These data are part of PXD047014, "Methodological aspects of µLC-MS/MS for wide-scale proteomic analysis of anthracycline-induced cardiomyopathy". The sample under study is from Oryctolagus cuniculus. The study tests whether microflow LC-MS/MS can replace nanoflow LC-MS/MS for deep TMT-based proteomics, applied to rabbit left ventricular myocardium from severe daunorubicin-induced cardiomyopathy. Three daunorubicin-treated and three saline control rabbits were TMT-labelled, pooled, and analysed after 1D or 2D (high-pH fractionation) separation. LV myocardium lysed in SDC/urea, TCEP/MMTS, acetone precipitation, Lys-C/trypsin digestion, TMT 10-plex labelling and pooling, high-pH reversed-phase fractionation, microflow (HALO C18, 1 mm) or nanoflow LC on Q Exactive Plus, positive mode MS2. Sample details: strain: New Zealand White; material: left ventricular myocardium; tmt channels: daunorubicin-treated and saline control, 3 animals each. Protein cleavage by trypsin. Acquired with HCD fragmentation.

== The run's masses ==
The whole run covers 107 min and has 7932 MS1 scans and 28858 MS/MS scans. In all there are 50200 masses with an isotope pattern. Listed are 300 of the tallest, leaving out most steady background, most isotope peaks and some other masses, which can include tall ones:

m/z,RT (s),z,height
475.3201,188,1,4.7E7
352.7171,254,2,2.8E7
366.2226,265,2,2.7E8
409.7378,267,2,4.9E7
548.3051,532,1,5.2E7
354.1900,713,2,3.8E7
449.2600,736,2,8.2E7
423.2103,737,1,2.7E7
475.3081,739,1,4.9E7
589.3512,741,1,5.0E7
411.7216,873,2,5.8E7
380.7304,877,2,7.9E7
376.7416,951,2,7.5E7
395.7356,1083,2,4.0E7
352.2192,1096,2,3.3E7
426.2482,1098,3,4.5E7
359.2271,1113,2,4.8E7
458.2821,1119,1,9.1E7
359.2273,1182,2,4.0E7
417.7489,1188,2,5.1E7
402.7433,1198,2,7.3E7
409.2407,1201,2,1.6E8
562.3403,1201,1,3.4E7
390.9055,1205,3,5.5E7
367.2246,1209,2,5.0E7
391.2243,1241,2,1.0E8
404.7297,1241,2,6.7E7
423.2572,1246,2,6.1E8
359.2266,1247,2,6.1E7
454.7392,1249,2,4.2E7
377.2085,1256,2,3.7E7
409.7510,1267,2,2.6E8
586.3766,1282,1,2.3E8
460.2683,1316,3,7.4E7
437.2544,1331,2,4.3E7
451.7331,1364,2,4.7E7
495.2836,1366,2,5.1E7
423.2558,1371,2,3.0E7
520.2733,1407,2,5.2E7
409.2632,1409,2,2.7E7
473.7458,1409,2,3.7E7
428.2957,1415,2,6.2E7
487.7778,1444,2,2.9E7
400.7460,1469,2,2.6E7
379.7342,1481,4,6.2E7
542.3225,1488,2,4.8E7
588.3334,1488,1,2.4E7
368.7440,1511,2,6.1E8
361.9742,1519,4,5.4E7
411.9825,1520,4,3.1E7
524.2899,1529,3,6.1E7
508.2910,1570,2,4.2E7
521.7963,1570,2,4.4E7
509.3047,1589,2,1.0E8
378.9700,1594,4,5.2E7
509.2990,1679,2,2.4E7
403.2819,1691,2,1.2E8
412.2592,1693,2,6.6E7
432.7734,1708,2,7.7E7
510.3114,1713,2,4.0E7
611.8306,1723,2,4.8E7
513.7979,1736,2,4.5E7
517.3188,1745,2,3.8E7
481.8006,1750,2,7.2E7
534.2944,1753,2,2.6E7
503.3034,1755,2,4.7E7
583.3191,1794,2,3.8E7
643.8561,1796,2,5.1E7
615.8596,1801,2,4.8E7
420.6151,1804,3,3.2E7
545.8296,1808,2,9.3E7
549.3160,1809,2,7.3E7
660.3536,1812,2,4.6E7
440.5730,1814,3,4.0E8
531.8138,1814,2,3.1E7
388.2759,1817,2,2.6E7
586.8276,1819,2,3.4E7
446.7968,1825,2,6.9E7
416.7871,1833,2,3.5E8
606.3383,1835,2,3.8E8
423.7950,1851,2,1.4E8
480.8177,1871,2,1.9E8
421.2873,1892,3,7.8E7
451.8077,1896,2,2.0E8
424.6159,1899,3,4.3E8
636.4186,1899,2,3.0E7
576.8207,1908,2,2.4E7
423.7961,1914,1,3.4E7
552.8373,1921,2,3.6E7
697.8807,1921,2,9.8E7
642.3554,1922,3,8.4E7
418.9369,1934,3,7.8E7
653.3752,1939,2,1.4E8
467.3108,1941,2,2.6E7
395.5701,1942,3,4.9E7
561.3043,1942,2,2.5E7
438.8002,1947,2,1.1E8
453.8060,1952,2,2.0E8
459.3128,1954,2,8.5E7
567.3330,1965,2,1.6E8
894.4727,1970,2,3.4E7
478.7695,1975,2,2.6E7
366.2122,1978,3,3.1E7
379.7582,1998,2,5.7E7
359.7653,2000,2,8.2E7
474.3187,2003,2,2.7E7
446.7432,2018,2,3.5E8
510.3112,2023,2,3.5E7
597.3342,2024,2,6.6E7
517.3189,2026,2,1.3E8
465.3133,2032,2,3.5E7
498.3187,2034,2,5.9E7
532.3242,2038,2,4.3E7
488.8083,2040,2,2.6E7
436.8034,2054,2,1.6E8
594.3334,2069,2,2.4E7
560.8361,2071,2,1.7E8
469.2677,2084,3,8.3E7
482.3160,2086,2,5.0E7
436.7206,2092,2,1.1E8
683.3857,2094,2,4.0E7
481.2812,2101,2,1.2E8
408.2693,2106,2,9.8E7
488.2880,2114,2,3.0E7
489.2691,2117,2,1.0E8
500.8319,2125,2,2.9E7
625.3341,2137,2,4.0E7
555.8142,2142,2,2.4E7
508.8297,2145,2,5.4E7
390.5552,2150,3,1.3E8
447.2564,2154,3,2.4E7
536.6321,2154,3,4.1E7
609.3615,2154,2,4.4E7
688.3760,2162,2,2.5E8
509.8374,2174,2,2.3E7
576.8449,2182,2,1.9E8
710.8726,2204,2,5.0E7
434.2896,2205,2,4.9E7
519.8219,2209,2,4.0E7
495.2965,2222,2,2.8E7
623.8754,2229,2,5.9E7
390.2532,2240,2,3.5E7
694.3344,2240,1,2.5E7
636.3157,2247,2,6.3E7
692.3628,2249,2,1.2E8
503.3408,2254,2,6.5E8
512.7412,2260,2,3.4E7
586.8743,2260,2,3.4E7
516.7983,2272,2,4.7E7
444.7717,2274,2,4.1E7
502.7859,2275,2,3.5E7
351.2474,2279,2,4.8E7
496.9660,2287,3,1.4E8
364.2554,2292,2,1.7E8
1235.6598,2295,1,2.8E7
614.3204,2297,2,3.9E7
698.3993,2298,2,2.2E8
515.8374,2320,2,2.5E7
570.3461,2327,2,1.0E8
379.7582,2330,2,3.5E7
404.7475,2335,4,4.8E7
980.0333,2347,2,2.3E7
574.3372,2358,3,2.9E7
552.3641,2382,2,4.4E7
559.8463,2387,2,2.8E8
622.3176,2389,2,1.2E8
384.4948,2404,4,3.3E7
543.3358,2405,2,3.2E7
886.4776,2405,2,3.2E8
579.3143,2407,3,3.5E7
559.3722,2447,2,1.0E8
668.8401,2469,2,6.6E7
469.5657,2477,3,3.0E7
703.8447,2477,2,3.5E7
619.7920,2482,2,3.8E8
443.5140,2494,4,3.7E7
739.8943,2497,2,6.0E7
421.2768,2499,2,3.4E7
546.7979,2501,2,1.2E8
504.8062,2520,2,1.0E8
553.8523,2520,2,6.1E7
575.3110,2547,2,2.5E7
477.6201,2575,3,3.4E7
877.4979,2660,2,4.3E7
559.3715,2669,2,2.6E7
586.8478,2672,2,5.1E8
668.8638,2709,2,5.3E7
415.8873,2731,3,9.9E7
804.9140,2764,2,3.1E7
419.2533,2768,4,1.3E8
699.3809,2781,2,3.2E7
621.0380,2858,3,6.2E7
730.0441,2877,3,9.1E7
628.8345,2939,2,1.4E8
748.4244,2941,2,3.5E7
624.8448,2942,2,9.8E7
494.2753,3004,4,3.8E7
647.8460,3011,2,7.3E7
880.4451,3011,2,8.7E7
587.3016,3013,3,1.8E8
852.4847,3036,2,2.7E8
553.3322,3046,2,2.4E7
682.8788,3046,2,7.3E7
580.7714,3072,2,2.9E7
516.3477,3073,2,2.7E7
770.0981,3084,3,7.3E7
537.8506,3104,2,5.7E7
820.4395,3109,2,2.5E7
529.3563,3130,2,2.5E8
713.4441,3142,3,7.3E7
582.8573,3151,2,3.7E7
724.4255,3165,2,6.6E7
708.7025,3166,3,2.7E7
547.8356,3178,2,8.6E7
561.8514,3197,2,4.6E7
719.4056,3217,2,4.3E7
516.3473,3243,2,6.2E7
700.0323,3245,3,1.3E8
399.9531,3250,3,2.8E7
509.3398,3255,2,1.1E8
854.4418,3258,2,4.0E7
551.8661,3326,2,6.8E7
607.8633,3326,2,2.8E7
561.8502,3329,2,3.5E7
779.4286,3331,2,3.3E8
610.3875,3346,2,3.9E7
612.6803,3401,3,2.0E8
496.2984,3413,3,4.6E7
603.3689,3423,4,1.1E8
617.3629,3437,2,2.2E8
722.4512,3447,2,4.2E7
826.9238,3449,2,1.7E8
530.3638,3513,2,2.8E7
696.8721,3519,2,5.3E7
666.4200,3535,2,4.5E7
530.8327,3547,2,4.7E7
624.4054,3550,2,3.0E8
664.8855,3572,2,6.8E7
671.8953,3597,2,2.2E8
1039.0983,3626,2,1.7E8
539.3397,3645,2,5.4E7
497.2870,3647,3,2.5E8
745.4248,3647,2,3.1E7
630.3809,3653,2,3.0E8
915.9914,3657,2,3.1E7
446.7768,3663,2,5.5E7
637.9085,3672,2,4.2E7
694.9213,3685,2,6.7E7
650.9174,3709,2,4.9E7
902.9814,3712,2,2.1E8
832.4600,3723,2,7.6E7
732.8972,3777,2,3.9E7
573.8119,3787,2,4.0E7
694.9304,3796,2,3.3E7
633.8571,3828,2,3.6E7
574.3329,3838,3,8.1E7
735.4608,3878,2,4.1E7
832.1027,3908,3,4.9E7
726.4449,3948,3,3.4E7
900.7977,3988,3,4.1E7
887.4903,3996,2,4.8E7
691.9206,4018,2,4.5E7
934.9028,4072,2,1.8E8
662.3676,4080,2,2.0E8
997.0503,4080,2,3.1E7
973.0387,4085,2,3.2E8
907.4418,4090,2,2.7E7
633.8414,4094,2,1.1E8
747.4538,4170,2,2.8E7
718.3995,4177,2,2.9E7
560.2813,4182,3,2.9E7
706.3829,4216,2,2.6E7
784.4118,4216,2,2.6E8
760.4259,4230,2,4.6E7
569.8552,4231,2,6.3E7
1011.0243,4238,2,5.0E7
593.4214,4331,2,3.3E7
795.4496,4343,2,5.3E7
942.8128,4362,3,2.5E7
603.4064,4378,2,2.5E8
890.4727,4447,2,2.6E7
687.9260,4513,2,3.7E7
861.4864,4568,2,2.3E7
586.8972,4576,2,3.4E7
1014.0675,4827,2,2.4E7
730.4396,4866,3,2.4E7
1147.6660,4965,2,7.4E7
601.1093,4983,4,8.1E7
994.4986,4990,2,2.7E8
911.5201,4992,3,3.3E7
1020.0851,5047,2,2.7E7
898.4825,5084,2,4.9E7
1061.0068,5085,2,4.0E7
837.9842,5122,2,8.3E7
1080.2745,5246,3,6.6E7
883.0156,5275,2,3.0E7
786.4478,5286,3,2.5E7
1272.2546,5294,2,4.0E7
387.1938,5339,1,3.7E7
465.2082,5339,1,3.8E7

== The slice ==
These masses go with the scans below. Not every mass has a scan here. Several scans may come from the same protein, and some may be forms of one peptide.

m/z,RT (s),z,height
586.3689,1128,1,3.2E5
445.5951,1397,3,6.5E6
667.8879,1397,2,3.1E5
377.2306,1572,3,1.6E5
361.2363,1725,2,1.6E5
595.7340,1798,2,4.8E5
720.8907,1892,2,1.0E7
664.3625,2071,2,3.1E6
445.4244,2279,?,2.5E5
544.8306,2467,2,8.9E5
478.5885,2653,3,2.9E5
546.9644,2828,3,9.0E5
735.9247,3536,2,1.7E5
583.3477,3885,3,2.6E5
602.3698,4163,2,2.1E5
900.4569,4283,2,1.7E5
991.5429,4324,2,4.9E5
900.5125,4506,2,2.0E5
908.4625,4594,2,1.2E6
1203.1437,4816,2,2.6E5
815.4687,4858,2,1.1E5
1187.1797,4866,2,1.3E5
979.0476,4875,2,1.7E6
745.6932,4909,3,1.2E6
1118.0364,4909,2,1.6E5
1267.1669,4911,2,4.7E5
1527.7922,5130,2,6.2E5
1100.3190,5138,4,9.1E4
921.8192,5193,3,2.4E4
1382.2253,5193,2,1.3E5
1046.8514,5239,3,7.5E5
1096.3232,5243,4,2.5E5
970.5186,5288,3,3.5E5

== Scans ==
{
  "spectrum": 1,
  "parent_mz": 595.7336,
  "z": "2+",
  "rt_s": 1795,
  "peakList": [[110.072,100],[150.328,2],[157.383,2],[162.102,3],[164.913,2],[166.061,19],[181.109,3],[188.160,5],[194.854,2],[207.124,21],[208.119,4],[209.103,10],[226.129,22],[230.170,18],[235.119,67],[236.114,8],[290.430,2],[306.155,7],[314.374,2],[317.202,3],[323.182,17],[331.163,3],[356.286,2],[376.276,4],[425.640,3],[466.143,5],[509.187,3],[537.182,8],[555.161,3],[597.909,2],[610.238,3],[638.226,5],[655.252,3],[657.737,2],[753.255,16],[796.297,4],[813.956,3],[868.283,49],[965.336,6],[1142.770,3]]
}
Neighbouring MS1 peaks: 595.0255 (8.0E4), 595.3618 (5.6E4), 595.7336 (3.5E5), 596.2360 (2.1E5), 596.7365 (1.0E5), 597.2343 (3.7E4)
Peptide call: none found

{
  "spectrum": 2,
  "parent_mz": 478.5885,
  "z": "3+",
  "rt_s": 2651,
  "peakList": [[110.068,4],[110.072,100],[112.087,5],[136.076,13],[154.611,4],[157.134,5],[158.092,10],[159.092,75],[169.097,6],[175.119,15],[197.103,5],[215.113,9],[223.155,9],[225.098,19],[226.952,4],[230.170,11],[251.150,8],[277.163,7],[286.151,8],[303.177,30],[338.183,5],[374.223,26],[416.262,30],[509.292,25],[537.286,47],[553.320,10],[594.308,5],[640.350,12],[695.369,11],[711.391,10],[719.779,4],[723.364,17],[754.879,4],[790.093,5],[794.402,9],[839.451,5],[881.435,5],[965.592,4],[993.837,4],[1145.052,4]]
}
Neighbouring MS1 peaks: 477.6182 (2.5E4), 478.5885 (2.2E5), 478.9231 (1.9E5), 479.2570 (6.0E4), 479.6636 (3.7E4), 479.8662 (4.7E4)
Peptide call: (+229.16)-SGYWASHLAGR
How sure: 0.99
Other contenders: none close
From: UDP-glucose:glycoprotein glucosyltransferase 1 (UGGT1, A0A5F9CNI2)
Peaks accounted for:
ion	m/z
H immonium	110.072
W immonium	159.092
b3	537.286
y3	303.177
y4	416.262
b2	374.223
a3	509.292
int SH	225.098
b4	723.364
y1	175.119
Y immonium	136.076
y6	640.350
tag ion	230.170
a4	695.369
y5	553.320
y7	711.391
y1-17	158.092
int HL-28	223.155
y2-17	215.113
b5	794.402
int HL	251.150
y3-17	286.151
y5^2+	277.163
int SHL	338.183
int SH-28	197.103
R-17 immonium	112.087
b6	881.435

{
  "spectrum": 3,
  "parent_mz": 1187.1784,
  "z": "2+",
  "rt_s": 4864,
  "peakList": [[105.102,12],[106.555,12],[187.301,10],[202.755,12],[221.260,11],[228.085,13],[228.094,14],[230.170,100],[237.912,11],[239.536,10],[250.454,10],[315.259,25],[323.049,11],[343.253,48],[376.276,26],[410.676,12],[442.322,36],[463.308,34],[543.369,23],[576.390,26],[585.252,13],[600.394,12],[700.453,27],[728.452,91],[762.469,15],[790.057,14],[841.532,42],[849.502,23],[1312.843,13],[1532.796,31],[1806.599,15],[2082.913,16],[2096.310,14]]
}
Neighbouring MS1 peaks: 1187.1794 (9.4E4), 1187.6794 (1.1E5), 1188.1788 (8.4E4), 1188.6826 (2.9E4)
Peptide call: (+229.16)-LVTGQIPTEEQVSWLSK(+229.16)
How sure: 0.99
Other contenders: none close
From: Citrate synthase (CS, A0A5F9DU85)
Peaks accounted for:
ion	m/z
tag ion	230.170
b5	728.452
b1	343.253
b6	841.532
b2	442.322
y2	463.308
a5	700.453
y3	576.390
y1	376.276
a1	315.259
b3	543.369
y5	849.502
y4	762.469
int PTEEQ	585.252
b4	600.394

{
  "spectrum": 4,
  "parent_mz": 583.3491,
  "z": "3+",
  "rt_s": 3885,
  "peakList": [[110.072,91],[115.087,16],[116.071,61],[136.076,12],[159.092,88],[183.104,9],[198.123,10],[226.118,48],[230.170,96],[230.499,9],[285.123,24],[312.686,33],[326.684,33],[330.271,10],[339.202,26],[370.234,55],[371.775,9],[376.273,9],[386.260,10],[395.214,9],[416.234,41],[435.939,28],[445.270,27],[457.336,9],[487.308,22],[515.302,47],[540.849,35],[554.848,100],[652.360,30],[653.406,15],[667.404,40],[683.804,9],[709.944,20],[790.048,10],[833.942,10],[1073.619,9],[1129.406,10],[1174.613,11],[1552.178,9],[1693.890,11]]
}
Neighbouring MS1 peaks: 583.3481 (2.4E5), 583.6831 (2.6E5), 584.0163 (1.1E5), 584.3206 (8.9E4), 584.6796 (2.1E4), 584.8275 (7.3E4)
Peptide call: (+229.16)-GEVHVK(+229.16)PQLWP
How sure: 0.99
Other contenders: none close
From: C-reactive protein (CRP, P02742)
Peaks accounted for:
ion	m/z
b6^2+	554.848
tag ion	230.170
H immonium	110.072
W immonium	159.092
y1	116.071
int PQ	226.118
b3	515.302
b2	416.234
b8^2+	667.404
b4^2+	326.684
b4	652.360
int PQL	339.202
a3	487.308
int PQ-28	198.123
int VK(+229.16)	457.336

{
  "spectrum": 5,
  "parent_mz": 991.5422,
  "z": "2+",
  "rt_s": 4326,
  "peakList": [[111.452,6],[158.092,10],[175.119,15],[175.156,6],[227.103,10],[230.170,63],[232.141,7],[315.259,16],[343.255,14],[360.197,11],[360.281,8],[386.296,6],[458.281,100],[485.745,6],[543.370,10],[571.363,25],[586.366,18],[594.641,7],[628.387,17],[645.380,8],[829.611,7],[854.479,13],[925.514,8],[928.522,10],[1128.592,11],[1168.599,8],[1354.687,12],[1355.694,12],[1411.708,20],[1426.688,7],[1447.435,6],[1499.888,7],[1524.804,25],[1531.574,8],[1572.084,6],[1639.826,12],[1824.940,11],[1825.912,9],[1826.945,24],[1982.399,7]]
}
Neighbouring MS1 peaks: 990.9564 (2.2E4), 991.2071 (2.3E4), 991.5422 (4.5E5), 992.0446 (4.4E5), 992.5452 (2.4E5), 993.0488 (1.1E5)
Peptide call: (+229.16)-LDLGPEAENVELIQGR
How sure: 0.99
Other contenders: none close
From: Endoglin (ENG, G1SSF2)
Peaks accounted for:
ion	m/z
b2	458.281
tag ion	230.170
y14	1524.804
b3	571.363
y13	1411.708
y5	586.366
b4	628.387
a1	315.259
y1	175.119
b1	343.255
b6	854.479
y15	1639.826
y12 isotope	1355.694
y12	1354.687
y3	360.197
y10	1128.592
y8	928.522
y1-17	158.092
a3	543.370
int PE	227.103
b9	1168.599
b7	925.514
y2	232.141

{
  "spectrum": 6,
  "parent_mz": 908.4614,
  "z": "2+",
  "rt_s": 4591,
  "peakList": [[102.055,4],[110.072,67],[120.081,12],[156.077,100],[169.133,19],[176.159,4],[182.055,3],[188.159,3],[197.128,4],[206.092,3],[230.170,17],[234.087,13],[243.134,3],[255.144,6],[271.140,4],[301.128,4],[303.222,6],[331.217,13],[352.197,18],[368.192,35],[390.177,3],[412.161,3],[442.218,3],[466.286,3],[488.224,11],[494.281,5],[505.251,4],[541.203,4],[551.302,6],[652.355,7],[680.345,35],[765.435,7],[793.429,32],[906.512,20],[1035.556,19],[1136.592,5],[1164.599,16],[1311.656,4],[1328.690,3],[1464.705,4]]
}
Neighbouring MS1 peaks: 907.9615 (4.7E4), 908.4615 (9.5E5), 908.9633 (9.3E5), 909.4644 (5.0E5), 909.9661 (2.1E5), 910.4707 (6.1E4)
Peptide call: (+229.16)-TYGEILEEFH(+15.99)PVH
How sure: 0.60
Other contenders: (+229.16)-TYGEILEEFHP(+15.99)VH (0.10)
The doubt is over which residue is modified.
From: NADH dehydrogenase [ubiquinone] 1 subunit C2 (ALG8, G1SEF1), if the peptide is right
Peaks accounted for (first sequence):
ion	m/z
y1	156.077
H immonium	110.072
b4	680.345
b5	793.429
b6	906.512
b7	1035.556
int PV-28	169.133
y3	352.197
tag ion	230.170
b8	1164.599
b1	331.217
F immonium	120.081
a5	765.435
a1	303.222
b3	551.302
y2	255.144
b2	494.281
int PV	197.128
E immonium	102.055
b9	1311.656
int FH(+15.99)	301.128
y4	505.251
a2	466.286
int EI	243.134

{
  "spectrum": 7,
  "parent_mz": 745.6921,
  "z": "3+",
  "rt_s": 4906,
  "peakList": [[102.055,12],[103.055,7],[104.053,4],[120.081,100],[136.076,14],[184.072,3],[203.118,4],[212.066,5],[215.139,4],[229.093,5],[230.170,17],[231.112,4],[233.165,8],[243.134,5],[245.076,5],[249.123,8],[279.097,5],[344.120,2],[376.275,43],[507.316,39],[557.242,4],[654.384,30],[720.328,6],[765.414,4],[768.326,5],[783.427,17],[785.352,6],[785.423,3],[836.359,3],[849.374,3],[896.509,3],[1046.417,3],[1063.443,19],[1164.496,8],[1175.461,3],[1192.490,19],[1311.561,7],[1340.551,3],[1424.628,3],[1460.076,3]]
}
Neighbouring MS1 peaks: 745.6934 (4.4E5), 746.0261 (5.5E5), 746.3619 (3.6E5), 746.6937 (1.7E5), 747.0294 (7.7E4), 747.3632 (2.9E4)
Peptide call: NNDGRIDYDEFLEFMK(+229.16)
How sure: 0.99
Other contenders: none close
From: Troponin C, slow skeletal and cardiac muscles (TNNC1, P02591)
Peaks accounted for:
ion	m/z
F immonium	120.081
y1	376.275
y2	507.316
y3	654.384
b9	1063.443
b10	1192.490
tag ion	230.170
y4	783.427
Y immonium	136.076
E immonium	102.055
a10	1164.496
b7	785.352
int DY	279.097
int LE	243.134
int DE	245.076
b2-17	212.066
b2	229.093
b7-17	768.326
int LE-28	215.139
y4-18	765.414
b5	557.242
M immonium	104.053
b9-17	1046.417
b10-17	1175.461
y5	896.509
b3	344.120

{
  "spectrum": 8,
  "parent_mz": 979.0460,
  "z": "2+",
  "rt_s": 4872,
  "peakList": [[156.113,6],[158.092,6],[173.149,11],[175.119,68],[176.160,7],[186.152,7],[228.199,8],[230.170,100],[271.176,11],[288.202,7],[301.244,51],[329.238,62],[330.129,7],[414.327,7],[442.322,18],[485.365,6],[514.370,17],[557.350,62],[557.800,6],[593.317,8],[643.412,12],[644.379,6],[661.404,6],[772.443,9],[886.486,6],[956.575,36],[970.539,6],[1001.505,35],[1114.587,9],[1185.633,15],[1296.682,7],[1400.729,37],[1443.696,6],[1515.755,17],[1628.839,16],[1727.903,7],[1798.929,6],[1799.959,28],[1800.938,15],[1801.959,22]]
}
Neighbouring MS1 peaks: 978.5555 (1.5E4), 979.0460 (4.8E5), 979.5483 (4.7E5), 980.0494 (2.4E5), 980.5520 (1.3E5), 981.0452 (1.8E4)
Peptide call: (+229.16)-VLDSQGGDLAEEIILR
How sure: 0.99
Other contenders: none close
From: Synaptopodin-2 (SYNPO2, G1SW82)
Peaks accounted for:
ion	m/z
tag ion	230.170
y1	175.119
b1	329.238
b3	557.350
a1	301.244
y13	1400.729
y8	956.575
b8	1001.505
b2	442.322
y4	514.370
y14	1515.755
y15	1628.839
b10	1185.633
y5	643.412
y2-17	271.176
b5	772.443
b9	1114.587
y11^2+	593.317
int AEE	330.129
y2	288.202
b11-18	1296.682
a2	414.327
parent-17^2+	970.539
b12	1443.696
y1-17	158.092
b4	644.379
b7	886.486

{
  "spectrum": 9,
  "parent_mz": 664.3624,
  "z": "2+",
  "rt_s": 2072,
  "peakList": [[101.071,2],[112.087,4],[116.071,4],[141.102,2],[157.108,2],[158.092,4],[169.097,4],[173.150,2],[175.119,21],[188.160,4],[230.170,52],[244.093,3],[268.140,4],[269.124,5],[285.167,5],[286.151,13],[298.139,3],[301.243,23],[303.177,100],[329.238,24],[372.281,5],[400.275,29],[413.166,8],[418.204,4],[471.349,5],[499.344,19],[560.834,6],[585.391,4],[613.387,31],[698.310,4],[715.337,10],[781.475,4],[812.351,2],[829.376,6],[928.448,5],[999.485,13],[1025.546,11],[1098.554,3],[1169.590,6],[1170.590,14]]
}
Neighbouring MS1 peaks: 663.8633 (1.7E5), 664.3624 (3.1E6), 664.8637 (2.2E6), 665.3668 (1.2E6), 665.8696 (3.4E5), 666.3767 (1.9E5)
Peptide call: (+229.16)-VAVNPAEDQR
How sure: 0.99
Other contenders: none close
From: Synaptopodin-2 (SYNPO2, G1SW82)
Peaks accounted for:
ion	m/z
y2	303.177
tag ion	230.170
b4	613.387
b2	400.275
b1	329.238
a1	301.243
y1	175.119
b3	499.344
y2-17	286.151
y9	999.485
b8	1025.546
y6	715.337
int PAED	413.166
y7	829.376
a3	471.349
a2	372.281
y8	928.448
y2-18	285.167
y1-17	158.092
R-17 immonium	112.087
y3	418.204
a4	585.391
b6	781.475
int PA	169.097
y6-17	698.310
int DQ	244.093
int PAE	298.139
int PA-28	141.102
y7-17	812.351
Q immonium	101.071
y1-18	157.108

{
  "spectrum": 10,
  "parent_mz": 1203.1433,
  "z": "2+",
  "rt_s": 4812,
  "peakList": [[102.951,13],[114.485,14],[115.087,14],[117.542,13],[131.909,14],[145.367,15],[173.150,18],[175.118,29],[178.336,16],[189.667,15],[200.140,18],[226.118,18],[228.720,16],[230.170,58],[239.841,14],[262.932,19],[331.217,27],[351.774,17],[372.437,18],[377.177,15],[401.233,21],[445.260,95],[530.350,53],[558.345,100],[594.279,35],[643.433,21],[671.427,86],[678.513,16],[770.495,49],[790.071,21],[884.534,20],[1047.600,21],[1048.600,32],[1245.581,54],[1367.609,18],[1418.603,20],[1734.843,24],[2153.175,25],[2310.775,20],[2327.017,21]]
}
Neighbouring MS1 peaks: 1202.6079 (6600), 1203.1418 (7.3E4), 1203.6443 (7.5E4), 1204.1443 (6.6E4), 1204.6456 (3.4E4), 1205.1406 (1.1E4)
Peptide call: (+229.16)-TNLIVNYLPQNMTQEELR
How sure: 0.99
Other contenders: none close
From: ELAV-like protein (ELAVL1, G1TAE2)
Peaks accounted for:
ion	m/z
b3	558.345
b2	445.260
b4	671.427
tag ion	230.170
y10	1245.581
a3	530.350
b5	770.495
y1	175.118
b1	331.217
y14	1734.843
a4	643.433
b7	1047.600
b6	884.534
int PQ	226.118

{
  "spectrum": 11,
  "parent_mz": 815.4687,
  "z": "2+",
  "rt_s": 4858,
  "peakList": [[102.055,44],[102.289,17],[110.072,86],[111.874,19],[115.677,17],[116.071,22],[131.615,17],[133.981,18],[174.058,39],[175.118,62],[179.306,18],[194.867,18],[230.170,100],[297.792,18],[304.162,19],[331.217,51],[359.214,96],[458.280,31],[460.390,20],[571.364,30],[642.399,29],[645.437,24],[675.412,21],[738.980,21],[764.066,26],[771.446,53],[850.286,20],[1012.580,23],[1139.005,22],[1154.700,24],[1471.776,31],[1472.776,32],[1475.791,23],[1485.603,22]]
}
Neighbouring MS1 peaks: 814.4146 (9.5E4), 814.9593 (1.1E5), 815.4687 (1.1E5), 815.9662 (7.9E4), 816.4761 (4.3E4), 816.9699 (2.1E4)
Peptide call: (+229.16)-EVLAELQALEER picked at isotope +1
How sure: 0.90
Other contenders: none close
From: Phosphoenolpyruvate carboxykinase [GTP], mitochondrial (PCK2, G1SIF2)
Peaks accounted for:
ion	m/z
tag ion	230.170
b1	359.214
y1	175.118
b5	771.446
a1	331.217
E immonium	102.055
b2	458.280
b3	571.364
b4	642.399
b7	1012.580
y2	304.162

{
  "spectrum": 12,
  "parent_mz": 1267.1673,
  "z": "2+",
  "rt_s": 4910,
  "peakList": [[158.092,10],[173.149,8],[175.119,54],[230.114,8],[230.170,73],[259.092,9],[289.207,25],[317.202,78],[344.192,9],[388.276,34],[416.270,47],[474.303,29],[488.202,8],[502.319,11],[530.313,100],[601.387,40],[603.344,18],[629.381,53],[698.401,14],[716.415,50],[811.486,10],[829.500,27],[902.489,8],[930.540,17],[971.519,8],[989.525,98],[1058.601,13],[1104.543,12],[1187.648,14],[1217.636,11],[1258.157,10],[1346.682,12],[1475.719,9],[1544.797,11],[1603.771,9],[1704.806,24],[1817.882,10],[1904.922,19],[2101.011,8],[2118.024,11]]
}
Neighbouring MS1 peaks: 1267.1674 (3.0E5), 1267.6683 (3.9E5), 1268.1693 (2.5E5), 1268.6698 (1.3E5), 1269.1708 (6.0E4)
Peptide call: (+229.16)-SVNVSLTQEELDSGLEELSVR
How sure: 0.99
Other contenders: none close
From: PALM2 and AKAP2 fusion (PALM2AKAP2, G1TEX9)
Peaks accounted for:
ion	m/z
b3	530.313
y9	989.525
b1	317.202
tag ion	230.170
y1	175.119
b4	629.381
b5	716.415
b2	416.270
a4	601.387
a2	388.276
y4	474.303
b6	829.500
a1	289.207
y15	1704.806
y17	1904.922
y5	603.344
b7	930.540
b5-18	698.401
b9	1187.648
b8	1058.601
y12	1346.682
y10	1104.543
b12	1544.797
a3	502.319
y11	1217.636
y19	2118.024
b6-18	811.486
parent-18^2+	1258.157
y1-17	158.092
y16	1817.882
int EE	259.092
y14	1603.771
y3-17	344.192
y13	1475.719
int TQ	230.114
y8	902.489
y9-18	971.519
y19-17	2101.011

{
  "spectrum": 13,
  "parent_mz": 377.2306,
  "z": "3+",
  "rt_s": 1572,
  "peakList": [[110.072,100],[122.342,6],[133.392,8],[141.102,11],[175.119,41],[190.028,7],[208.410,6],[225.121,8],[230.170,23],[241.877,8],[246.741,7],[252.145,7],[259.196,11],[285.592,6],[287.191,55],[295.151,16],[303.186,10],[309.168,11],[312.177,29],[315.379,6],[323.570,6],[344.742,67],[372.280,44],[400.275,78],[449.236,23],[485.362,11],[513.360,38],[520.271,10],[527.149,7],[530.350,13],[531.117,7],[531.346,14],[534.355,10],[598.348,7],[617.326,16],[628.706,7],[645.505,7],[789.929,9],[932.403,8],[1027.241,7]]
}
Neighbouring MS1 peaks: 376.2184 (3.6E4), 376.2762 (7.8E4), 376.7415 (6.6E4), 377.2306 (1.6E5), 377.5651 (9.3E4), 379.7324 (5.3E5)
Peptide call: (+229.16)-GLIPAHHR
How sure: 0.99
Other contenders: none close
From: Nicotinamide-nucleotide adenylyltransferase (NMNAT1, G1TS90)
Peaks accounted for:
ion	m/z
H immonium	110.072
b2	400.275
b1	287.191
a2	372.280
y1	175.119
b3	513.360
y2	312.177
y3	449.236
tag ion	230.170
y2-17	295.151
y5	617.326
a1	259.196
y5^2+	309.168
a3	485.362
y4	520.271
y3^2+	225.121

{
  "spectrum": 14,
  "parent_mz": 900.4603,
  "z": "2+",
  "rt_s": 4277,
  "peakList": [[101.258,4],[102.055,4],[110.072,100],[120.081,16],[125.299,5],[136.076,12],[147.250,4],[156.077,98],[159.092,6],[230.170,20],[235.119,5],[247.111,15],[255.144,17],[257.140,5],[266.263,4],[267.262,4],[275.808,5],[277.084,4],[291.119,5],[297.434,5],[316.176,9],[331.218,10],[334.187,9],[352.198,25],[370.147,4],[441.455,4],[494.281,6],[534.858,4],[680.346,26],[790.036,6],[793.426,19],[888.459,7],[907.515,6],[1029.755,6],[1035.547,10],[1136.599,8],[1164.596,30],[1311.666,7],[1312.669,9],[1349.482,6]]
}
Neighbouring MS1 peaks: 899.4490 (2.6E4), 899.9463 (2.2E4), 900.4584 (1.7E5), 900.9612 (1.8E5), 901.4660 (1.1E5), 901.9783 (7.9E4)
Peptide call: (+229.16)-TYGEILEEFHPVH
How sure: 0.99
Other contenders: none close
From: NADH dehydrogenase [ubiquinone] 1 subunit C2 (ALG8, G1SEF1)
Peaks accounted for:
ion	m/z
H immonium	110.072
y1	156.077
b8	1164.596
b4	680.346
y3	352.198
tag ion	230.170
b5	793.426
y2	255.144
F immonium	120.081
Y immonium	136.076
b7	1035.547
b1	331.218
b9 isotope	1312.669
y3-18	334.187
a8	1136.599
b9	1311.666
b2	494.281
int HP	235.119
E immonium	102.055

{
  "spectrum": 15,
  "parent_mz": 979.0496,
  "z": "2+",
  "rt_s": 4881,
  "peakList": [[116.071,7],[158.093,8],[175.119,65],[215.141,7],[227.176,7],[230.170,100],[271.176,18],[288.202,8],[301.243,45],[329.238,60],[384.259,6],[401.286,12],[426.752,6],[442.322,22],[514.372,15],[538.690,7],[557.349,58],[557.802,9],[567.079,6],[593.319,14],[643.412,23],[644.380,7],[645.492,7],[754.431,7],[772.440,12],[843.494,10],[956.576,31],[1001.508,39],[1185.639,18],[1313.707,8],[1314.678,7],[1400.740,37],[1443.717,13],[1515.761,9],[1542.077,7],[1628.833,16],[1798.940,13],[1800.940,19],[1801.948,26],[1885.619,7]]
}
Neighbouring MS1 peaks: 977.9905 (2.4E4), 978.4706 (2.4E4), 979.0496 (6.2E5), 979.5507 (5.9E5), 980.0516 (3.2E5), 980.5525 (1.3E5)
Same precursor as scan 8 and at about the same time. Shared peaks include that scan's y2, y4, y5, y8, y11^2+, y13, y14 and y15.
Peptide call: (+229.16)-VLDSQGGDLAEEIILR
How sure: 0.99
Other contenders: none close
From: Synaptopodin-2 (SYNPO2, G1SW82)
Peaks accounted for:
ion	m/z
tag ion	230.170
y1	175.119
b1	329.238
b3	557.349
a1	301.243
b8	1001.508
y13	1400.740
y8	956.576
y5	643.412
b2	442.322
b10	1185.639
y2-17	271.176
y15	1628.833
y4	514.372
y11^2+	593.319
b12	1443.717
y3	401.286
b5	772.440
y7	843.494
y14	1515.761
y2	288.202
y12	1313.707
y1-17	158.093
b4	644.380
b11	1314.678
b5-18	754.431
int II	227.176
y3-17	384.259

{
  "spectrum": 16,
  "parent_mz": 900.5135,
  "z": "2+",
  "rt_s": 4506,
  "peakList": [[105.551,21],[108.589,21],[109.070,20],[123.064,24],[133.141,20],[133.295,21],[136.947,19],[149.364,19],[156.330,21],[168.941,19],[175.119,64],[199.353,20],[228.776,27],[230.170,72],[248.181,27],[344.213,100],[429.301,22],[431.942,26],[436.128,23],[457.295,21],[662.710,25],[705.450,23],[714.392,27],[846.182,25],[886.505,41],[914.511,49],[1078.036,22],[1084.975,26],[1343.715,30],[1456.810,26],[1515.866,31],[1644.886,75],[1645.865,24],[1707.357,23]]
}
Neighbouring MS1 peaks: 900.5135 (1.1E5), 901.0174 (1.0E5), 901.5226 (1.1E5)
Peptide call: (+229.16)-NIQESIVANVVSAAR
How sure: 0.90
Other contenders: none close
From: Synaptopodin-2 (SYNPO2, G1SW82)
Peaks accounted for:
ion	m/z
b1	344.213
tag ion	230.170
y1	175.119
b6	914.511
y9	886.505
y13	1343.715
b4	714.392
y14	1456.810
a2	429.301
b2	457.295

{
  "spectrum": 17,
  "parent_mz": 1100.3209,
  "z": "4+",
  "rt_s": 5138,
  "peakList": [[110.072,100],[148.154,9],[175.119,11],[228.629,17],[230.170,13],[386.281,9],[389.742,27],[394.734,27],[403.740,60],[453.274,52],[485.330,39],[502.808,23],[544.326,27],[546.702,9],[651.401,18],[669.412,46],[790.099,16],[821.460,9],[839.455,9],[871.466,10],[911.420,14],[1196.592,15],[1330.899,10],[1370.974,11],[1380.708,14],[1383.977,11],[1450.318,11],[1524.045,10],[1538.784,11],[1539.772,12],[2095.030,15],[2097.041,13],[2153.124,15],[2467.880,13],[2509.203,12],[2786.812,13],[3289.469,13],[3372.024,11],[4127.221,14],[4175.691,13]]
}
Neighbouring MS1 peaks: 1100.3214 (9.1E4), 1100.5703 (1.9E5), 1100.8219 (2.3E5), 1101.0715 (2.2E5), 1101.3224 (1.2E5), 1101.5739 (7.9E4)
Peptide call: (+229.16)-AALPSHVVTM(+15.99)LDNFPTNLHPMSQLSAAITALNSESTFAR
How sure: 0.85
Other contenders: none close
From: Citrate synthase (CS, A0A5F9DU85)
Peaks accounted for:
ion	m/z
H immonium	110.072
b6^2+	403.740
b7^2+	453.274
b5	669.412
b3	485.330
b9-18^2+	544.326
b6-18^2+	394.734
b8^2+	502.808
b5-18	651.401
y11	1196.592
y20	2095.030
y13	1380.708
y8	911.420
tag ion	230.170
y1	175.119
y15	1538.784
b14^2+	871.466

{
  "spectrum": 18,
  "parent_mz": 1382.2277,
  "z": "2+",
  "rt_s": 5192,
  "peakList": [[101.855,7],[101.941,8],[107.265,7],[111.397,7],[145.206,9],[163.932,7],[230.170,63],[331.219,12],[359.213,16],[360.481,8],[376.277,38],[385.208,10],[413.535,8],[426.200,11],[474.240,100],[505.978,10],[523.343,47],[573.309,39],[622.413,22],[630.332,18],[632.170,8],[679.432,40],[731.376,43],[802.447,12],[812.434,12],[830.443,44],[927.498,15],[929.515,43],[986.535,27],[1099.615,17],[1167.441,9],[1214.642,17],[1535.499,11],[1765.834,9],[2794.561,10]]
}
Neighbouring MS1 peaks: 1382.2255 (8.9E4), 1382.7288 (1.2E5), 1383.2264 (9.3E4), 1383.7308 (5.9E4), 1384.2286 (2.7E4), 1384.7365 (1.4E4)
Peptide call: (+229.16)-EDVGTVVGIDLGTTYSC(+45.99)VGVFK(+229.16)
How sure: 0.99
Other contenders: none close
From: Endoplasmic reticulum chaperone BIP (HSPA5, A0A5F9C804)
Peaks accounted for:
ion	m/z
b2	474.240
tag ion	230.170
y2	523.343
b6	830.443
b7	929.515
b5	731.376
y4	679.432
b3	573.309
y1	376.277
b8	986.535
y3	622.413
b4	630.332
b10	1214.642
b9	1099.615
b1	359.213
y6	927.498
a6	802.447
b6-18	812.434
a1	331.219
int VGID	385.208

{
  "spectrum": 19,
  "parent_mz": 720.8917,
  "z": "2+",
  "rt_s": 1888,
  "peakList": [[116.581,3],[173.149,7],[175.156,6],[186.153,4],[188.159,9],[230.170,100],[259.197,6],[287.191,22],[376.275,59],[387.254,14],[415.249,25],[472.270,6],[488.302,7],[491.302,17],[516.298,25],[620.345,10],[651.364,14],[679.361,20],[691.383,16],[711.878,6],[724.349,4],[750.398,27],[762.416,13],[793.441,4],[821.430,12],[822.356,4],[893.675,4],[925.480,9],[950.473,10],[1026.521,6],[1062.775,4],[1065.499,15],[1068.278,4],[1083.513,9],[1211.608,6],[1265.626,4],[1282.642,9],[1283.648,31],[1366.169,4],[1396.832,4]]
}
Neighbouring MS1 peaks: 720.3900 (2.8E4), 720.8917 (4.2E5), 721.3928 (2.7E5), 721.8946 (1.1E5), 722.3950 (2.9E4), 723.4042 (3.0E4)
Peptide call: (+229.16)-GQTYAAEDK(+229.16)
How sure: 0.99
Other contenders: none close
From: Popeye domain-containing protein 1 (BVES, G1TCN9)
Peaks accounted for:
ion	m/z
tag ion	230.170
y1	376.275
b5	750.398
b2	415.249
b3	516.298
b1	287.191
b4	679.361
y2	491.302
y4	691.383
b8	1065.499
a4	651.364
a2	387.254
y5	762.416
b6	821.430
y3	620.345
b7	950.473
y6	925.480
a3	488.302
a1	259.197
parent-18^2+	711.878
y7	1026.521
a6	793.441

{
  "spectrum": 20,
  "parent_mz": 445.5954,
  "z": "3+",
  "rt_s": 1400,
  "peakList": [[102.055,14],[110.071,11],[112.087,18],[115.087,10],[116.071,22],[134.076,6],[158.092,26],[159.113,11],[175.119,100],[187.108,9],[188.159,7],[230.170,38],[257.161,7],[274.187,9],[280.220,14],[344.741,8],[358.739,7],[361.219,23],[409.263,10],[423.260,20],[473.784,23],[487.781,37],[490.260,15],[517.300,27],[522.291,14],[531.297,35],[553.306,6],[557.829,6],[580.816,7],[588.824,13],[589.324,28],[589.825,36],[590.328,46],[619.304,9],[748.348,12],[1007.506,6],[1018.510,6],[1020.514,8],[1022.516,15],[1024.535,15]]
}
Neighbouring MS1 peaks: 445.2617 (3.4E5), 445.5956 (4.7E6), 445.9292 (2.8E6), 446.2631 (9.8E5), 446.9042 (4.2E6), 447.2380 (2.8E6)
Peptide call: (+229.16)-K(+229.16)EEESVR
How sure: 0.99
Other contenders: none close
From: Synaptopodin-2 (SYNPO2, G1SW82)
Peaks accounted for:
ion	m/z
y1	175.119
tag ion	230.170
b4^2+	487.781
b5^2+	531.297
y1-17	158.092
y3	361.219
b3^2+	423.260
R-17 immonium	112.087
y4	490.260
b5-18^2+	522.291
E immonium	102.055
y6	748.348
int SV-28	159.113
y5	619.304
int SV	187.108
y2	274.187
y2-17	257.161
b2^2+	358.739

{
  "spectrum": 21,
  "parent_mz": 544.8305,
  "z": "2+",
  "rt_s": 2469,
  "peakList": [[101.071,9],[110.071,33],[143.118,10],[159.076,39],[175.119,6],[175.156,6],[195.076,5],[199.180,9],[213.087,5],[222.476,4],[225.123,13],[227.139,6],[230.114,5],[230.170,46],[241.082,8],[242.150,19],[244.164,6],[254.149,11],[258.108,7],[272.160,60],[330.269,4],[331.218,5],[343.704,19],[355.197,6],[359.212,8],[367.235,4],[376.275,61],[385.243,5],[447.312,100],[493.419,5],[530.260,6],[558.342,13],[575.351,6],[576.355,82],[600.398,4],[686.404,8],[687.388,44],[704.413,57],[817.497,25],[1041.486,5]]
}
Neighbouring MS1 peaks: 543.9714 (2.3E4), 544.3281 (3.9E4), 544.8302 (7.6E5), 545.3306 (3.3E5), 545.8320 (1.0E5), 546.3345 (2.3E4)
Peptide call: TGILQEAK(+229.16)
How sure: 0.99
Other contenders: none close
From: Synaptopodin-2 (SYNPO2, G1SW82)
Peaks accounted for:
ion	m/z
y2	447.312
y3	576.355
y1	376.275
b3	272.160
y4	704.413
tag ion	230.170
y4-17	687.388
b2	159.076
y5	817.497
y4-18^2+	343.704
int LQ	242.150
y3-18	558.342
b3-18	254.149
Q immonium	101.071
y4-18	686.404
int QE	258.108
a3	244.164
int QE-28	230.114
b4	385.243
b4-18	367.235

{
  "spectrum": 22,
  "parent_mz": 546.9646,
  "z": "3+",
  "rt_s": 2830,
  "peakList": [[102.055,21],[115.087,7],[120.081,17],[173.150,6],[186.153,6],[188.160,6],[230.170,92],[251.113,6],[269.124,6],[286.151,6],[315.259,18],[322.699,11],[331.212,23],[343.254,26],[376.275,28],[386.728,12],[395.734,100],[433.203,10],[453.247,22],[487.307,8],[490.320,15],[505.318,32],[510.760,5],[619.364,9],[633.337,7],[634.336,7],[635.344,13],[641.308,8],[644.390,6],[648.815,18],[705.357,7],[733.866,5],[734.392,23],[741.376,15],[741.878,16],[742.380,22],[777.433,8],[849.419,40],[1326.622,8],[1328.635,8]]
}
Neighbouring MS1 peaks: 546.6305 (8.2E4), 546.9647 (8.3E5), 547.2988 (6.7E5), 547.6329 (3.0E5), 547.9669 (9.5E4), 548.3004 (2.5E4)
Peptide call: (+229.16)-LFEDDEREK(+229.16)
How sure: 0.99
Other contenders: none close
From: PALM2 and AKAP2 fusion (PALM2AKAP2, G1TEX9)
Peaks accounted for:
ion	m/z
y4^2+	395.734
tag ion	230.170
b5	849.419
y2	505.318
y1	376.275
b1	343.254
y3^2+	331.212
b4	734.392
y5^2+	453.247
E immonium	102.055
a1	315.259
y8^2+	648.815
F immonium	120.081
b2	490.320
y4-18^2+	386.728
y3-17^2+	322.699
b3	619.364
y2-18	487.307
int ER	286.151
y3-17	644.390
y6^2+	510.760

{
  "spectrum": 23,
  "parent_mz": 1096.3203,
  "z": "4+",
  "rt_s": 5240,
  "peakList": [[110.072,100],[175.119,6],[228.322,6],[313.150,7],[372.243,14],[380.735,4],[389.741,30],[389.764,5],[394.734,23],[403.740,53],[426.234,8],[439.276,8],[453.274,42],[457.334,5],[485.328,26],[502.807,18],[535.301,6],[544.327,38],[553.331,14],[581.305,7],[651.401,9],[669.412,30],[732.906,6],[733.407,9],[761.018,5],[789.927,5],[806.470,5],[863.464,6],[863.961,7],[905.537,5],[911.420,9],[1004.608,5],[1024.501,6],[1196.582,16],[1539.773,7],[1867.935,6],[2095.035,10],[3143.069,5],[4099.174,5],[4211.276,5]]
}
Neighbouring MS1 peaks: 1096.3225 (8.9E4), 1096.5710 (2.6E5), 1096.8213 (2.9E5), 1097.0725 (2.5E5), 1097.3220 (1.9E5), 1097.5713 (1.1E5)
Relative to scan 17, the neutral mass is about 16.00 Da lighter. The peaks in common include that scan's b5, b6^2+, b7^2+, b8^2+, y1, y8, y11 and y20. Shifted by that mass, divided by the ion's charge: that scan's b14^2+ to 863.464.
Peptide call: (+229.16)-AALPSHVVTMLDNFPTNLHPMSQLSAAITALNSESTFAR
How sure: 0.90
Other contenders: none close
From: Citrate synthase (CS, A0A5F9DU85)
Peaks accounted for:
ion	m/z
H immonium	110.072
b6^2+	403.740
b7^2+	453.274
b9-18^2+	544.327
b5	669.412
b3	485.328
b6-18^2+	394.734
b8^2+	502.807
y11	1196.582
b2	372.243
b9^2+	553.331
y20	2095.035
b12^2+ isotope	733.407
y8	911.420
b5-18	651.401
int PTNL	426.234
int PTN	313.150
y5	581.305
b14^2+ isotope	863.961
b12^2+	732.906
y1	175.119
y9	1024.501
b14^2+	863.464
b7	905.537
b8	1004.608
b13^2+	789.927
a3	457.334
b6	806.470

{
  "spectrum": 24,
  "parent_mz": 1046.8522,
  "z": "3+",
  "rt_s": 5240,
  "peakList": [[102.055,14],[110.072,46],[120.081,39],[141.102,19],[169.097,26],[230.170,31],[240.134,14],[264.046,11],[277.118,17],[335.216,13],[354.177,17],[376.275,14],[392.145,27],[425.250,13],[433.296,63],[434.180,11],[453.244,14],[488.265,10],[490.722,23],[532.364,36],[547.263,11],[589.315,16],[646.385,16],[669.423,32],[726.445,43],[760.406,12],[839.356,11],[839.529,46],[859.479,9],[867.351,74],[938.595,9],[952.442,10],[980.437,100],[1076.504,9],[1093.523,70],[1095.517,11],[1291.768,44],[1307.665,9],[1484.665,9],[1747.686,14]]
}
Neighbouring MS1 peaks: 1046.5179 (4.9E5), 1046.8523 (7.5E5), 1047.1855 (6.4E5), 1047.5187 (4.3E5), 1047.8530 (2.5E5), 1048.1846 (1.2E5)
Peptide call: (+229.16)-GSNTC(+45.99)ELIFEDC(+45.99)NVPAANVLGHVGK(+229.16) picked at isotope +1
How sure: 0.99
Other contenders: none close
From: Isovaleryl-CoA dehydrogenase, mitochondrial (IVD, G1SW97)
Peaks accounted for:
ion	m/z
b7	980.437
b6	867.351
b8	1093.523
y2	433.296
y6	839.529
H immonium	110.072
y11	1291.768
y5	726.445
F immonium	120.081
y3	532.364
y4	669.423
tag ion	230.170
int FED	392.145
int PA	169.097
int PA-28	141.102
int PAAN	354.177
int FE	277.118
b4	589.315
y11^2+	646.385
E immonium	102.055
b13	1747.686
int PAA	240.134
int PAANV	453.244
y1	376.275
y4^2+	335.216
int C(+45.99)N	264.046
a6	839.356
a7	952.442
b3	488.265
b11	1484.665
y7	938.595

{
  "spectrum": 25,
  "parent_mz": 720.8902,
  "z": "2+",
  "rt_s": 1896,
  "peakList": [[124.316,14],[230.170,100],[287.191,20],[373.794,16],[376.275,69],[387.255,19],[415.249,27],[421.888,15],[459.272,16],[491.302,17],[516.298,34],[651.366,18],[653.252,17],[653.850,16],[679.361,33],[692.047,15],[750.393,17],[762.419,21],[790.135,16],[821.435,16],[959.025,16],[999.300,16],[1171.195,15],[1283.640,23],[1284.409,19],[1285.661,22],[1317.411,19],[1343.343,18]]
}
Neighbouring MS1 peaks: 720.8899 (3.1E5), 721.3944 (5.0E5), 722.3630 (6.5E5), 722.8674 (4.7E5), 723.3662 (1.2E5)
Same precursor as scan 19 and at about the same time. Shared peaks include that scan's b2, b3, b4, b5, b6, y1, y2 and y5.
Peptide call: (+229.16)-GQTYAAEDK(+229.16)
How sure: 0.99
Other contenders: none close
From: Popeye domain-containing protein 1 (BVES, G1TCN9)
Peaks accounted for:
ion	m/z
tag ion	230.170
y1	376.275
b3	516.298
b4	679.361
b2	415.249
y5	762.419
b1	287.191
a2	387.255
a4	651.366
b5	750.393
y2	491.302
b6	821.435

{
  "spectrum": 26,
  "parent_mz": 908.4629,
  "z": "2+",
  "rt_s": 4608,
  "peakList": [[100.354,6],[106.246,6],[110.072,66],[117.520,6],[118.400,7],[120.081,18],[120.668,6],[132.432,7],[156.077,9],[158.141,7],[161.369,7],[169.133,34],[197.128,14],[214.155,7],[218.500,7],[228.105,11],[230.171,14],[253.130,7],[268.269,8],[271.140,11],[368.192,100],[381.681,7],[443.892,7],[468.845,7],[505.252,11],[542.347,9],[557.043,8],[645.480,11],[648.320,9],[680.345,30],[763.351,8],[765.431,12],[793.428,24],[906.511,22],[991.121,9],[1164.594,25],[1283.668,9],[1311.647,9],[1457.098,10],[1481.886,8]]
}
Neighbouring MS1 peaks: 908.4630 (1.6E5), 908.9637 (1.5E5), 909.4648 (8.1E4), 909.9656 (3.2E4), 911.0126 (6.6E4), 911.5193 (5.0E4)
Relative to scan 14, the neutral mass is about 16.01 Da heavier. The peaks in common include that scan's b4, b5, b8 and y1.
Peptide call: (+229.16)-TYGEILEEFHP(+15.99)VH
How sure: 0.50
Other contenders: (+229.16)-TYGEILEEFHPVH(+15.99) (0.10)
The doubt is over which residue is modified.
From: NADH dehydrogenase [ubiquinone] 1 subunit C2 (ALG8, G1SEF1), if the peptide is right
Peaks accounted for (first sequence):
ion	m/z
y3	368.192
H immonium	110.072
b4	680.345
b8	1164.594
b5	793.428
b6	906.511
F immonium	120.081
tag ion	230.171
a5	765.431
y4	505.252
y1	156.077
y6-18	763.351

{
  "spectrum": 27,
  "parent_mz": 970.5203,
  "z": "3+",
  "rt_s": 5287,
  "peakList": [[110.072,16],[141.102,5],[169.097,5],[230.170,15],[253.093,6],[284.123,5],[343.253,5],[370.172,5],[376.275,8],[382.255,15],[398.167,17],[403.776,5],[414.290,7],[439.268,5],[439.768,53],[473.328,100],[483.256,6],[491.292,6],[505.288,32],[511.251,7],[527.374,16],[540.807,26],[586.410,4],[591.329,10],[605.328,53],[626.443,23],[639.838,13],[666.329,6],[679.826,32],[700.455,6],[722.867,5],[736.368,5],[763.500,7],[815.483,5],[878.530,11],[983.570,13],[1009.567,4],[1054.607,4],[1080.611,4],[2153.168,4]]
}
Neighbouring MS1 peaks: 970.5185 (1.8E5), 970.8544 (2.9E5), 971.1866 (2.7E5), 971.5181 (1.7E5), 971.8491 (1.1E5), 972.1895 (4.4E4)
Peptide call: (+229.16)-LALVHDMAEC(+45.99)IVGDIAPADNIPK(+229.16)
How sure: 0.99
Other contenders: none close
From: 5'-deoxynucleotidase HDDC2 (HDDC2, G1T245)
Peaks accounted for:
ion	m/z
y2	473.328
b9^2+	605.328
b6^2+	439.768
b7^2+	505.288
b10^2+	679.826
b8^2+	540.807
b4	626.443
int PADN	398.167
H immonium	110.072
b3	527.374
tag ion	230.170
b5^2+	382.255
y7	983.570
b6	878.530
y1	376.275
b5	763.500
b2	414.290
int PADNI	511.251
y4	700.455
int HD	253.093
int AP-28	141.102
y5	815.483
int AP	169.097
b11^2+	736.368
int PAD	284.123
b1	343.253
y3	586.410
y8	1054.607
b8	1080.611
b7	1009.567

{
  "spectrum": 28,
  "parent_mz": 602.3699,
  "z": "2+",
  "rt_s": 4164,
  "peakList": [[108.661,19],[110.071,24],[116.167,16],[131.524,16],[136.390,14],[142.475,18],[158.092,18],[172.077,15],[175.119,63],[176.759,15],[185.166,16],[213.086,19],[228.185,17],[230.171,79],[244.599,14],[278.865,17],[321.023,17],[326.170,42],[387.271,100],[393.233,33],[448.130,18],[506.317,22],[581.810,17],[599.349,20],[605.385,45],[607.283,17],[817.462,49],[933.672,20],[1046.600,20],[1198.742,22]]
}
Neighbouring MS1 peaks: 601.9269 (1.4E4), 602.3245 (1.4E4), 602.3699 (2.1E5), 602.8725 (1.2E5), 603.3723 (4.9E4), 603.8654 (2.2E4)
Peptide call: (+229.16)-YLVPDLVR
How sure: 0.95
Other contenders: none close
From: Nicotinamide-nucleotide adenylyltransferase (NMNAT1, G1TS90)
Peaks accounted for:
ion	m/z
y3	387.271
tag ion	230.171
y1	175.119
b5	817.462
b3	605.385
int PDL	326.170
b1	393.233
b2	506.317
y5	599.349
int PD	213.086
y1-17	158.092

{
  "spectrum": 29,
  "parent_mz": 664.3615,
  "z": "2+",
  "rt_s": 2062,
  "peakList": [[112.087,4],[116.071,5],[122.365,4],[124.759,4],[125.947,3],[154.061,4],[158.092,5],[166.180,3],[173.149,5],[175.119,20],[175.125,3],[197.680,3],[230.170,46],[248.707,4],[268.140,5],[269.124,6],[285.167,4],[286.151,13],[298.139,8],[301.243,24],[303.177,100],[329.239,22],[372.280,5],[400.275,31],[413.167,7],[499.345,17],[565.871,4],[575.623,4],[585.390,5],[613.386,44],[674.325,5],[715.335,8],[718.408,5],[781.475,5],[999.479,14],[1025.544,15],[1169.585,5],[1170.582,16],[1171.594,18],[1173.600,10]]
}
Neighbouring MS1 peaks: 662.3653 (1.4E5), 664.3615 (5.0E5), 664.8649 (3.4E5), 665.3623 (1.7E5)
The same precursor as scan 9 and at about the same time. Shared peaks include that scan's b3, b4, b6, b8, y1, y2, y6 and y9.
Peptide call: (+229.16)-VAVNPAEDQR
How sure: 0.99
Other contenders: none close
From: Synaptopodin-2 (SYNPO2, G1SW82)
Peaks accounted for:
ion	m/z
y2	303.177
tag ion	230.170
b4	613.386
b2	400.275
a1	301.243
b1	329.239
y1	175.119
b3	499.345
b8	1025.544
y9	999.479
y2-17	286.151
y6	715.335
int PAE	298.139
int PAED	413.167
b6	781.475
y1-17	158.092
a4	585.390
a2	372.280
y2-18	285.167
R-17 immonium	112.087

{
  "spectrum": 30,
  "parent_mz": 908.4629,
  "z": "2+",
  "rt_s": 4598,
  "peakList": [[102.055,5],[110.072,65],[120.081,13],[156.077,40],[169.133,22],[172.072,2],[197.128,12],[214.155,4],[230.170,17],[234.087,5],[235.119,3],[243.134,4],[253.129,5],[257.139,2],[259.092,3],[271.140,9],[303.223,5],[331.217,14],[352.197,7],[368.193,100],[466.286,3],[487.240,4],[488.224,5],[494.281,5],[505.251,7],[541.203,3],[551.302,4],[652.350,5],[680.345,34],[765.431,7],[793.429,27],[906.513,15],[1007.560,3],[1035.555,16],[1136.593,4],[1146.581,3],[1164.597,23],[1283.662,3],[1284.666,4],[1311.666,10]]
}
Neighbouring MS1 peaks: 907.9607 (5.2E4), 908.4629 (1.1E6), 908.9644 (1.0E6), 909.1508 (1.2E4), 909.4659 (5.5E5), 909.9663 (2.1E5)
Peptide call: (+229.16)-TYGEILEEFHP(+15.99)VH
How sure: 0.40
Other contenders: (+229.16)-TYGEILEEFHPVH(+15.99) (0.05); (+229.16)-TYGEILEEFH(+15.99)PVH (0.05)
The doubt is over which residue is modified.
From: NADH dehydrogenase [ubiquinone] 1 subunit C2 (ALG8, G1SEF1), if the peptide is right
Peaks accounted for (first sequence):
ion	m/z
y3	368.193
H immonium	110.072
y1	156.077
b4	680.345
b5	793.429
b8	1164.597
tag ion	230.170
b7	1035.555
b6	906.513
b1	331.217
F immonium	120.081
b9	1311.666
y4	505.251
a5	765.431
b2	494.281
a1	303.223
E immonium	102.055
a4	652.350
b3	551.302
int EI	243.134
y4-18	487.240
a2	466.286
a7	1007.560
b8-18	1146.581
int EE	259.092

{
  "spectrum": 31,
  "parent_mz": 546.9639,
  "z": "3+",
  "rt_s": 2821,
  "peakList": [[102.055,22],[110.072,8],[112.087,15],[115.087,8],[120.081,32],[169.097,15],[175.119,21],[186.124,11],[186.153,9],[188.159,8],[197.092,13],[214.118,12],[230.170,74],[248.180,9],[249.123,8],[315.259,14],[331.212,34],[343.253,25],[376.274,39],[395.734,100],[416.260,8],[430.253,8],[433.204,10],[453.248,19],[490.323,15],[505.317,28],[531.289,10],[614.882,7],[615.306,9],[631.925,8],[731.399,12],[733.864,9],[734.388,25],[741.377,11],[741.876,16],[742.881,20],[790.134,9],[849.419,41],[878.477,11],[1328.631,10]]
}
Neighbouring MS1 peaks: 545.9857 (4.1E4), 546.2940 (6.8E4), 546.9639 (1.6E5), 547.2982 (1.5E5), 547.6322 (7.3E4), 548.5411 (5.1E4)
Same precursor as scan 22 and at about the same time. Recurring here: that scan's b2, b4, b5, y1, y2, y3^2+, y4^2+ and y5^2+.
Peptide call: (+229.16)-LFEDDEREK(+229.16)
How sure: 0.99
Other contenders: none close
From: PALM2 and AKAP2 fusion (PALM2AKAP2, G1TEX9)
Peaks accounted for:
ion	m/z
y4^2+	395.734
tag ion	230.170
b5	849.419
y1	376.274
y3^2+	331.212
F immonium	120.081
y2	505.317
b4	734.388
b1	343.253
E immonium	102.055
y5^2+	453.248
b2	490.323
R-17 immonium	112.087
a1	315.259

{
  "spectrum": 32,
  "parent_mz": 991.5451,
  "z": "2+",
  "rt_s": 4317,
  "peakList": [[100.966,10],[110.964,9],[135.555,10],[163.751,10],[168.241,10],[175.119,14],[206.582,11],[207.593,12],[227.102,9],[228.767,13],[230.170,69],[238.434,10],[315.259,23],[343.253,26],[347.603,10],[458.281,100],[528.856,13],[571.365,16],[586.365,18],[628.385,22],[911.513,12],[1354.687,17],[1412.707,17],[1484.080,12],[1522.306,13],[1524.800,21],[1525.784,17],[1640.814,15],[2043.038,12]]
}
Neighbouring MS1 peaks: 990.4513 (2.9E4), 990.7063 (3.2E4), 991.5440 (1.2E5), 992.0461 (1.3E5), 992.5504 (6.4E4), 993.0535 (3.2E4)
Same precursor as scan 5 and at about the same time. Recurring here: scan 5's b1, b2, b3, b4, y1, y5, y12 and y14.
Peptide call: (+229.16)-LDLGPEAENVELIQGR
How sure: 0.90
Other contenders: none close
From: Endoglin (ENG, G1SSF2)
Peaks accounted for:
ion	m/z
b2	458.281
tag ion	230.170
b1	343.253
a1	315.259
b4	628.385
y14	1524.800
y5	586.365
y12	1354.687
b3	571.365
y1	175.119
int PE	227.102

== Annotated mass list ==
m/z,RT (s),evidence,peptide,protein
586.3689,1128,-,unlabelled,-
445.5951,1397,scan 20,(+229.16)-K(+229.16)EEESVR,SYNPO2
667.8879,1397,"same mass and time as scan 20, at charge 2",(+229.16)-K(+229.16)EEESVR,SYNPO2
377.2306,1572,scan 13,(+229.16)-GLIPAHHR,NMNAT1
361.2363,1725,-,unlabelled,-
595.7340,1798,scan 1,unlabelled,-
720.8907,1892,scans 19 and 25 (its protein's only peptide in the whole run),(+229.16)-GQTYAAEDK(+229.16),BVES (rests on one peptide)
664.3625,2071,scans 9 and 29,(+229.16)-VAVNPAEDQR,SYNPO2
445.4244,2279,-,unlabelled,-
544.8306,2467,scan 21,TGILQEAK(+229.16),SYNPO2
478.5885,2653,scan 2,(+229.16)-SGYWASHLAGR,UGGT1
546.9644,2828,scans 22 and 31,(+229.16)-LFEDDEREK(+229.16),PALM2AKAP2
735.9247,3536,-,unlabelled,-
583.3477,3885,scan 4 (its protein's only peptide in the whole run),(+229.16)-GEVHVK(+229.16)PQLWP,CRP (rests on one peptide)
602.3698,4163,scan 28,(+229.16)-YLVPDLVR,NMNAT1
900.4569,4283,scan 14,(+229.16)-TYGEILEEFHPVH,ALG8
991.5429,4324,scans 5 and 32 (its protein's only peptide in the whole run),(+229.16)-LDLGPEAENVELIQGR,ENG (rests on one peptide)
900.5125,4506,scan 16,(+229.16)-NIQESIVANVVSAAR,SYNPO2
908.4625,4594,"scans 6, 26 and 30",(+229.16)-TYGEILEEFH(+15.99)PVH (uncertain),"ALG8, if the peptide is right"
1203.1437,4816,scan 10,(+229.16)-TNLIVNYLPQNMTQEELR,ELAVL1
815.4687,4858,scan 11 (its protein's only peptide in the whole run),(+229.16)-EVLAELQALEER picked at isotope +1,PCK2 (rests on one peptide)
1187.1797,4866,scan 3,(+229.16)-LVTGQIPTEEQVSWLSK(+229.16),Citrate synthase (A0A5F9DU85)
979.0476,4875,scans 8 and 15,(+229.16)-VLDSQGGDLAEEIILR,SYNPO2
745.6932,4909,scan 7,NNDGRIDYDEFLEFMK(+229.16),TNNC1
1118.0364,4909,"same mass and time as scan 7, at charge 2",NNDGRIDYDEFLEFMK(+229.16),TNNC1
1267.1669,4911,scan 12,(+229.16)-SVNVSLTQEELDSGLEELSVR,PALM2AKAP2
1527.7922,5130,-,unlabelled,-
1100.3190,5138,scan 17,(+229.16)-AALPSHVVTM(+15.99)LDNFPTNLHPMSQLSAAITALNSESTFAR,Citrate synthase (A0A5F9DU85)
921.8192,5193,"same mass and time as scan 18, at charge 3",(+229.16)-EDVGTVVGIDLGTTYSC(+45.99)VGVFK(+229.16),HSPA5
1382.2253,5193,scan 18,(+229.16)-EDVGTVVGIDLGTTYSC(+45.99)VGVFK(+229.16),HSPA5
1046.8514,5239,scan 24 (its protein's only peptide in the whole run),(+229.16)-GSNTC(+45.99)ELIFEDC(+45.99)NVPAANVLGHVGK(+229.16) picked at isotope +1,IVD (rests on one peptide)
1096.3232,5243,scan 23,(+229.16)-AALPSHVVTMLDNFPTNLHPMSQLSAAITALNSESTFAR,Citrate synthase (A0A5F9DU85)
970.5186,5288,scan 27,(+229.16)-LALVHDMAEC(+45.99)IVGDIAPADNIPK(+229.16),HDDC2

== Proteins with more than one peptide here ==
- Scans 3, 17 and 23: 2 peptides of Citrate synthase (CS, A0A5F9DU85). These scans cover residues 123-139 and 145-183 of its 466 residues.
- Scans 8, 9, 15, 16, 20, 21 and 29: 5 peptides of Synaptopodin-2 (SYNPO2, G1SW82). These scans cover residues 138-147, 170-185, 537-543, 679-686 and 1146-1160 of its 1259 residues.
- Scans 12, 22 and 31: 2 peptides of PALM2 and AKAP2 fusion (PALM2AKAP2, G1TEX9). These scans cover residues 803-811 and 1066-1086 of its 1479 residues.
- Scans 13 and 28: 2 peptides of Nicotinamide-nucleotide adenylyltransferase (NMNAT1, G1TS90). These scans cover residues 59-66 and 239-246 of its 277 residues.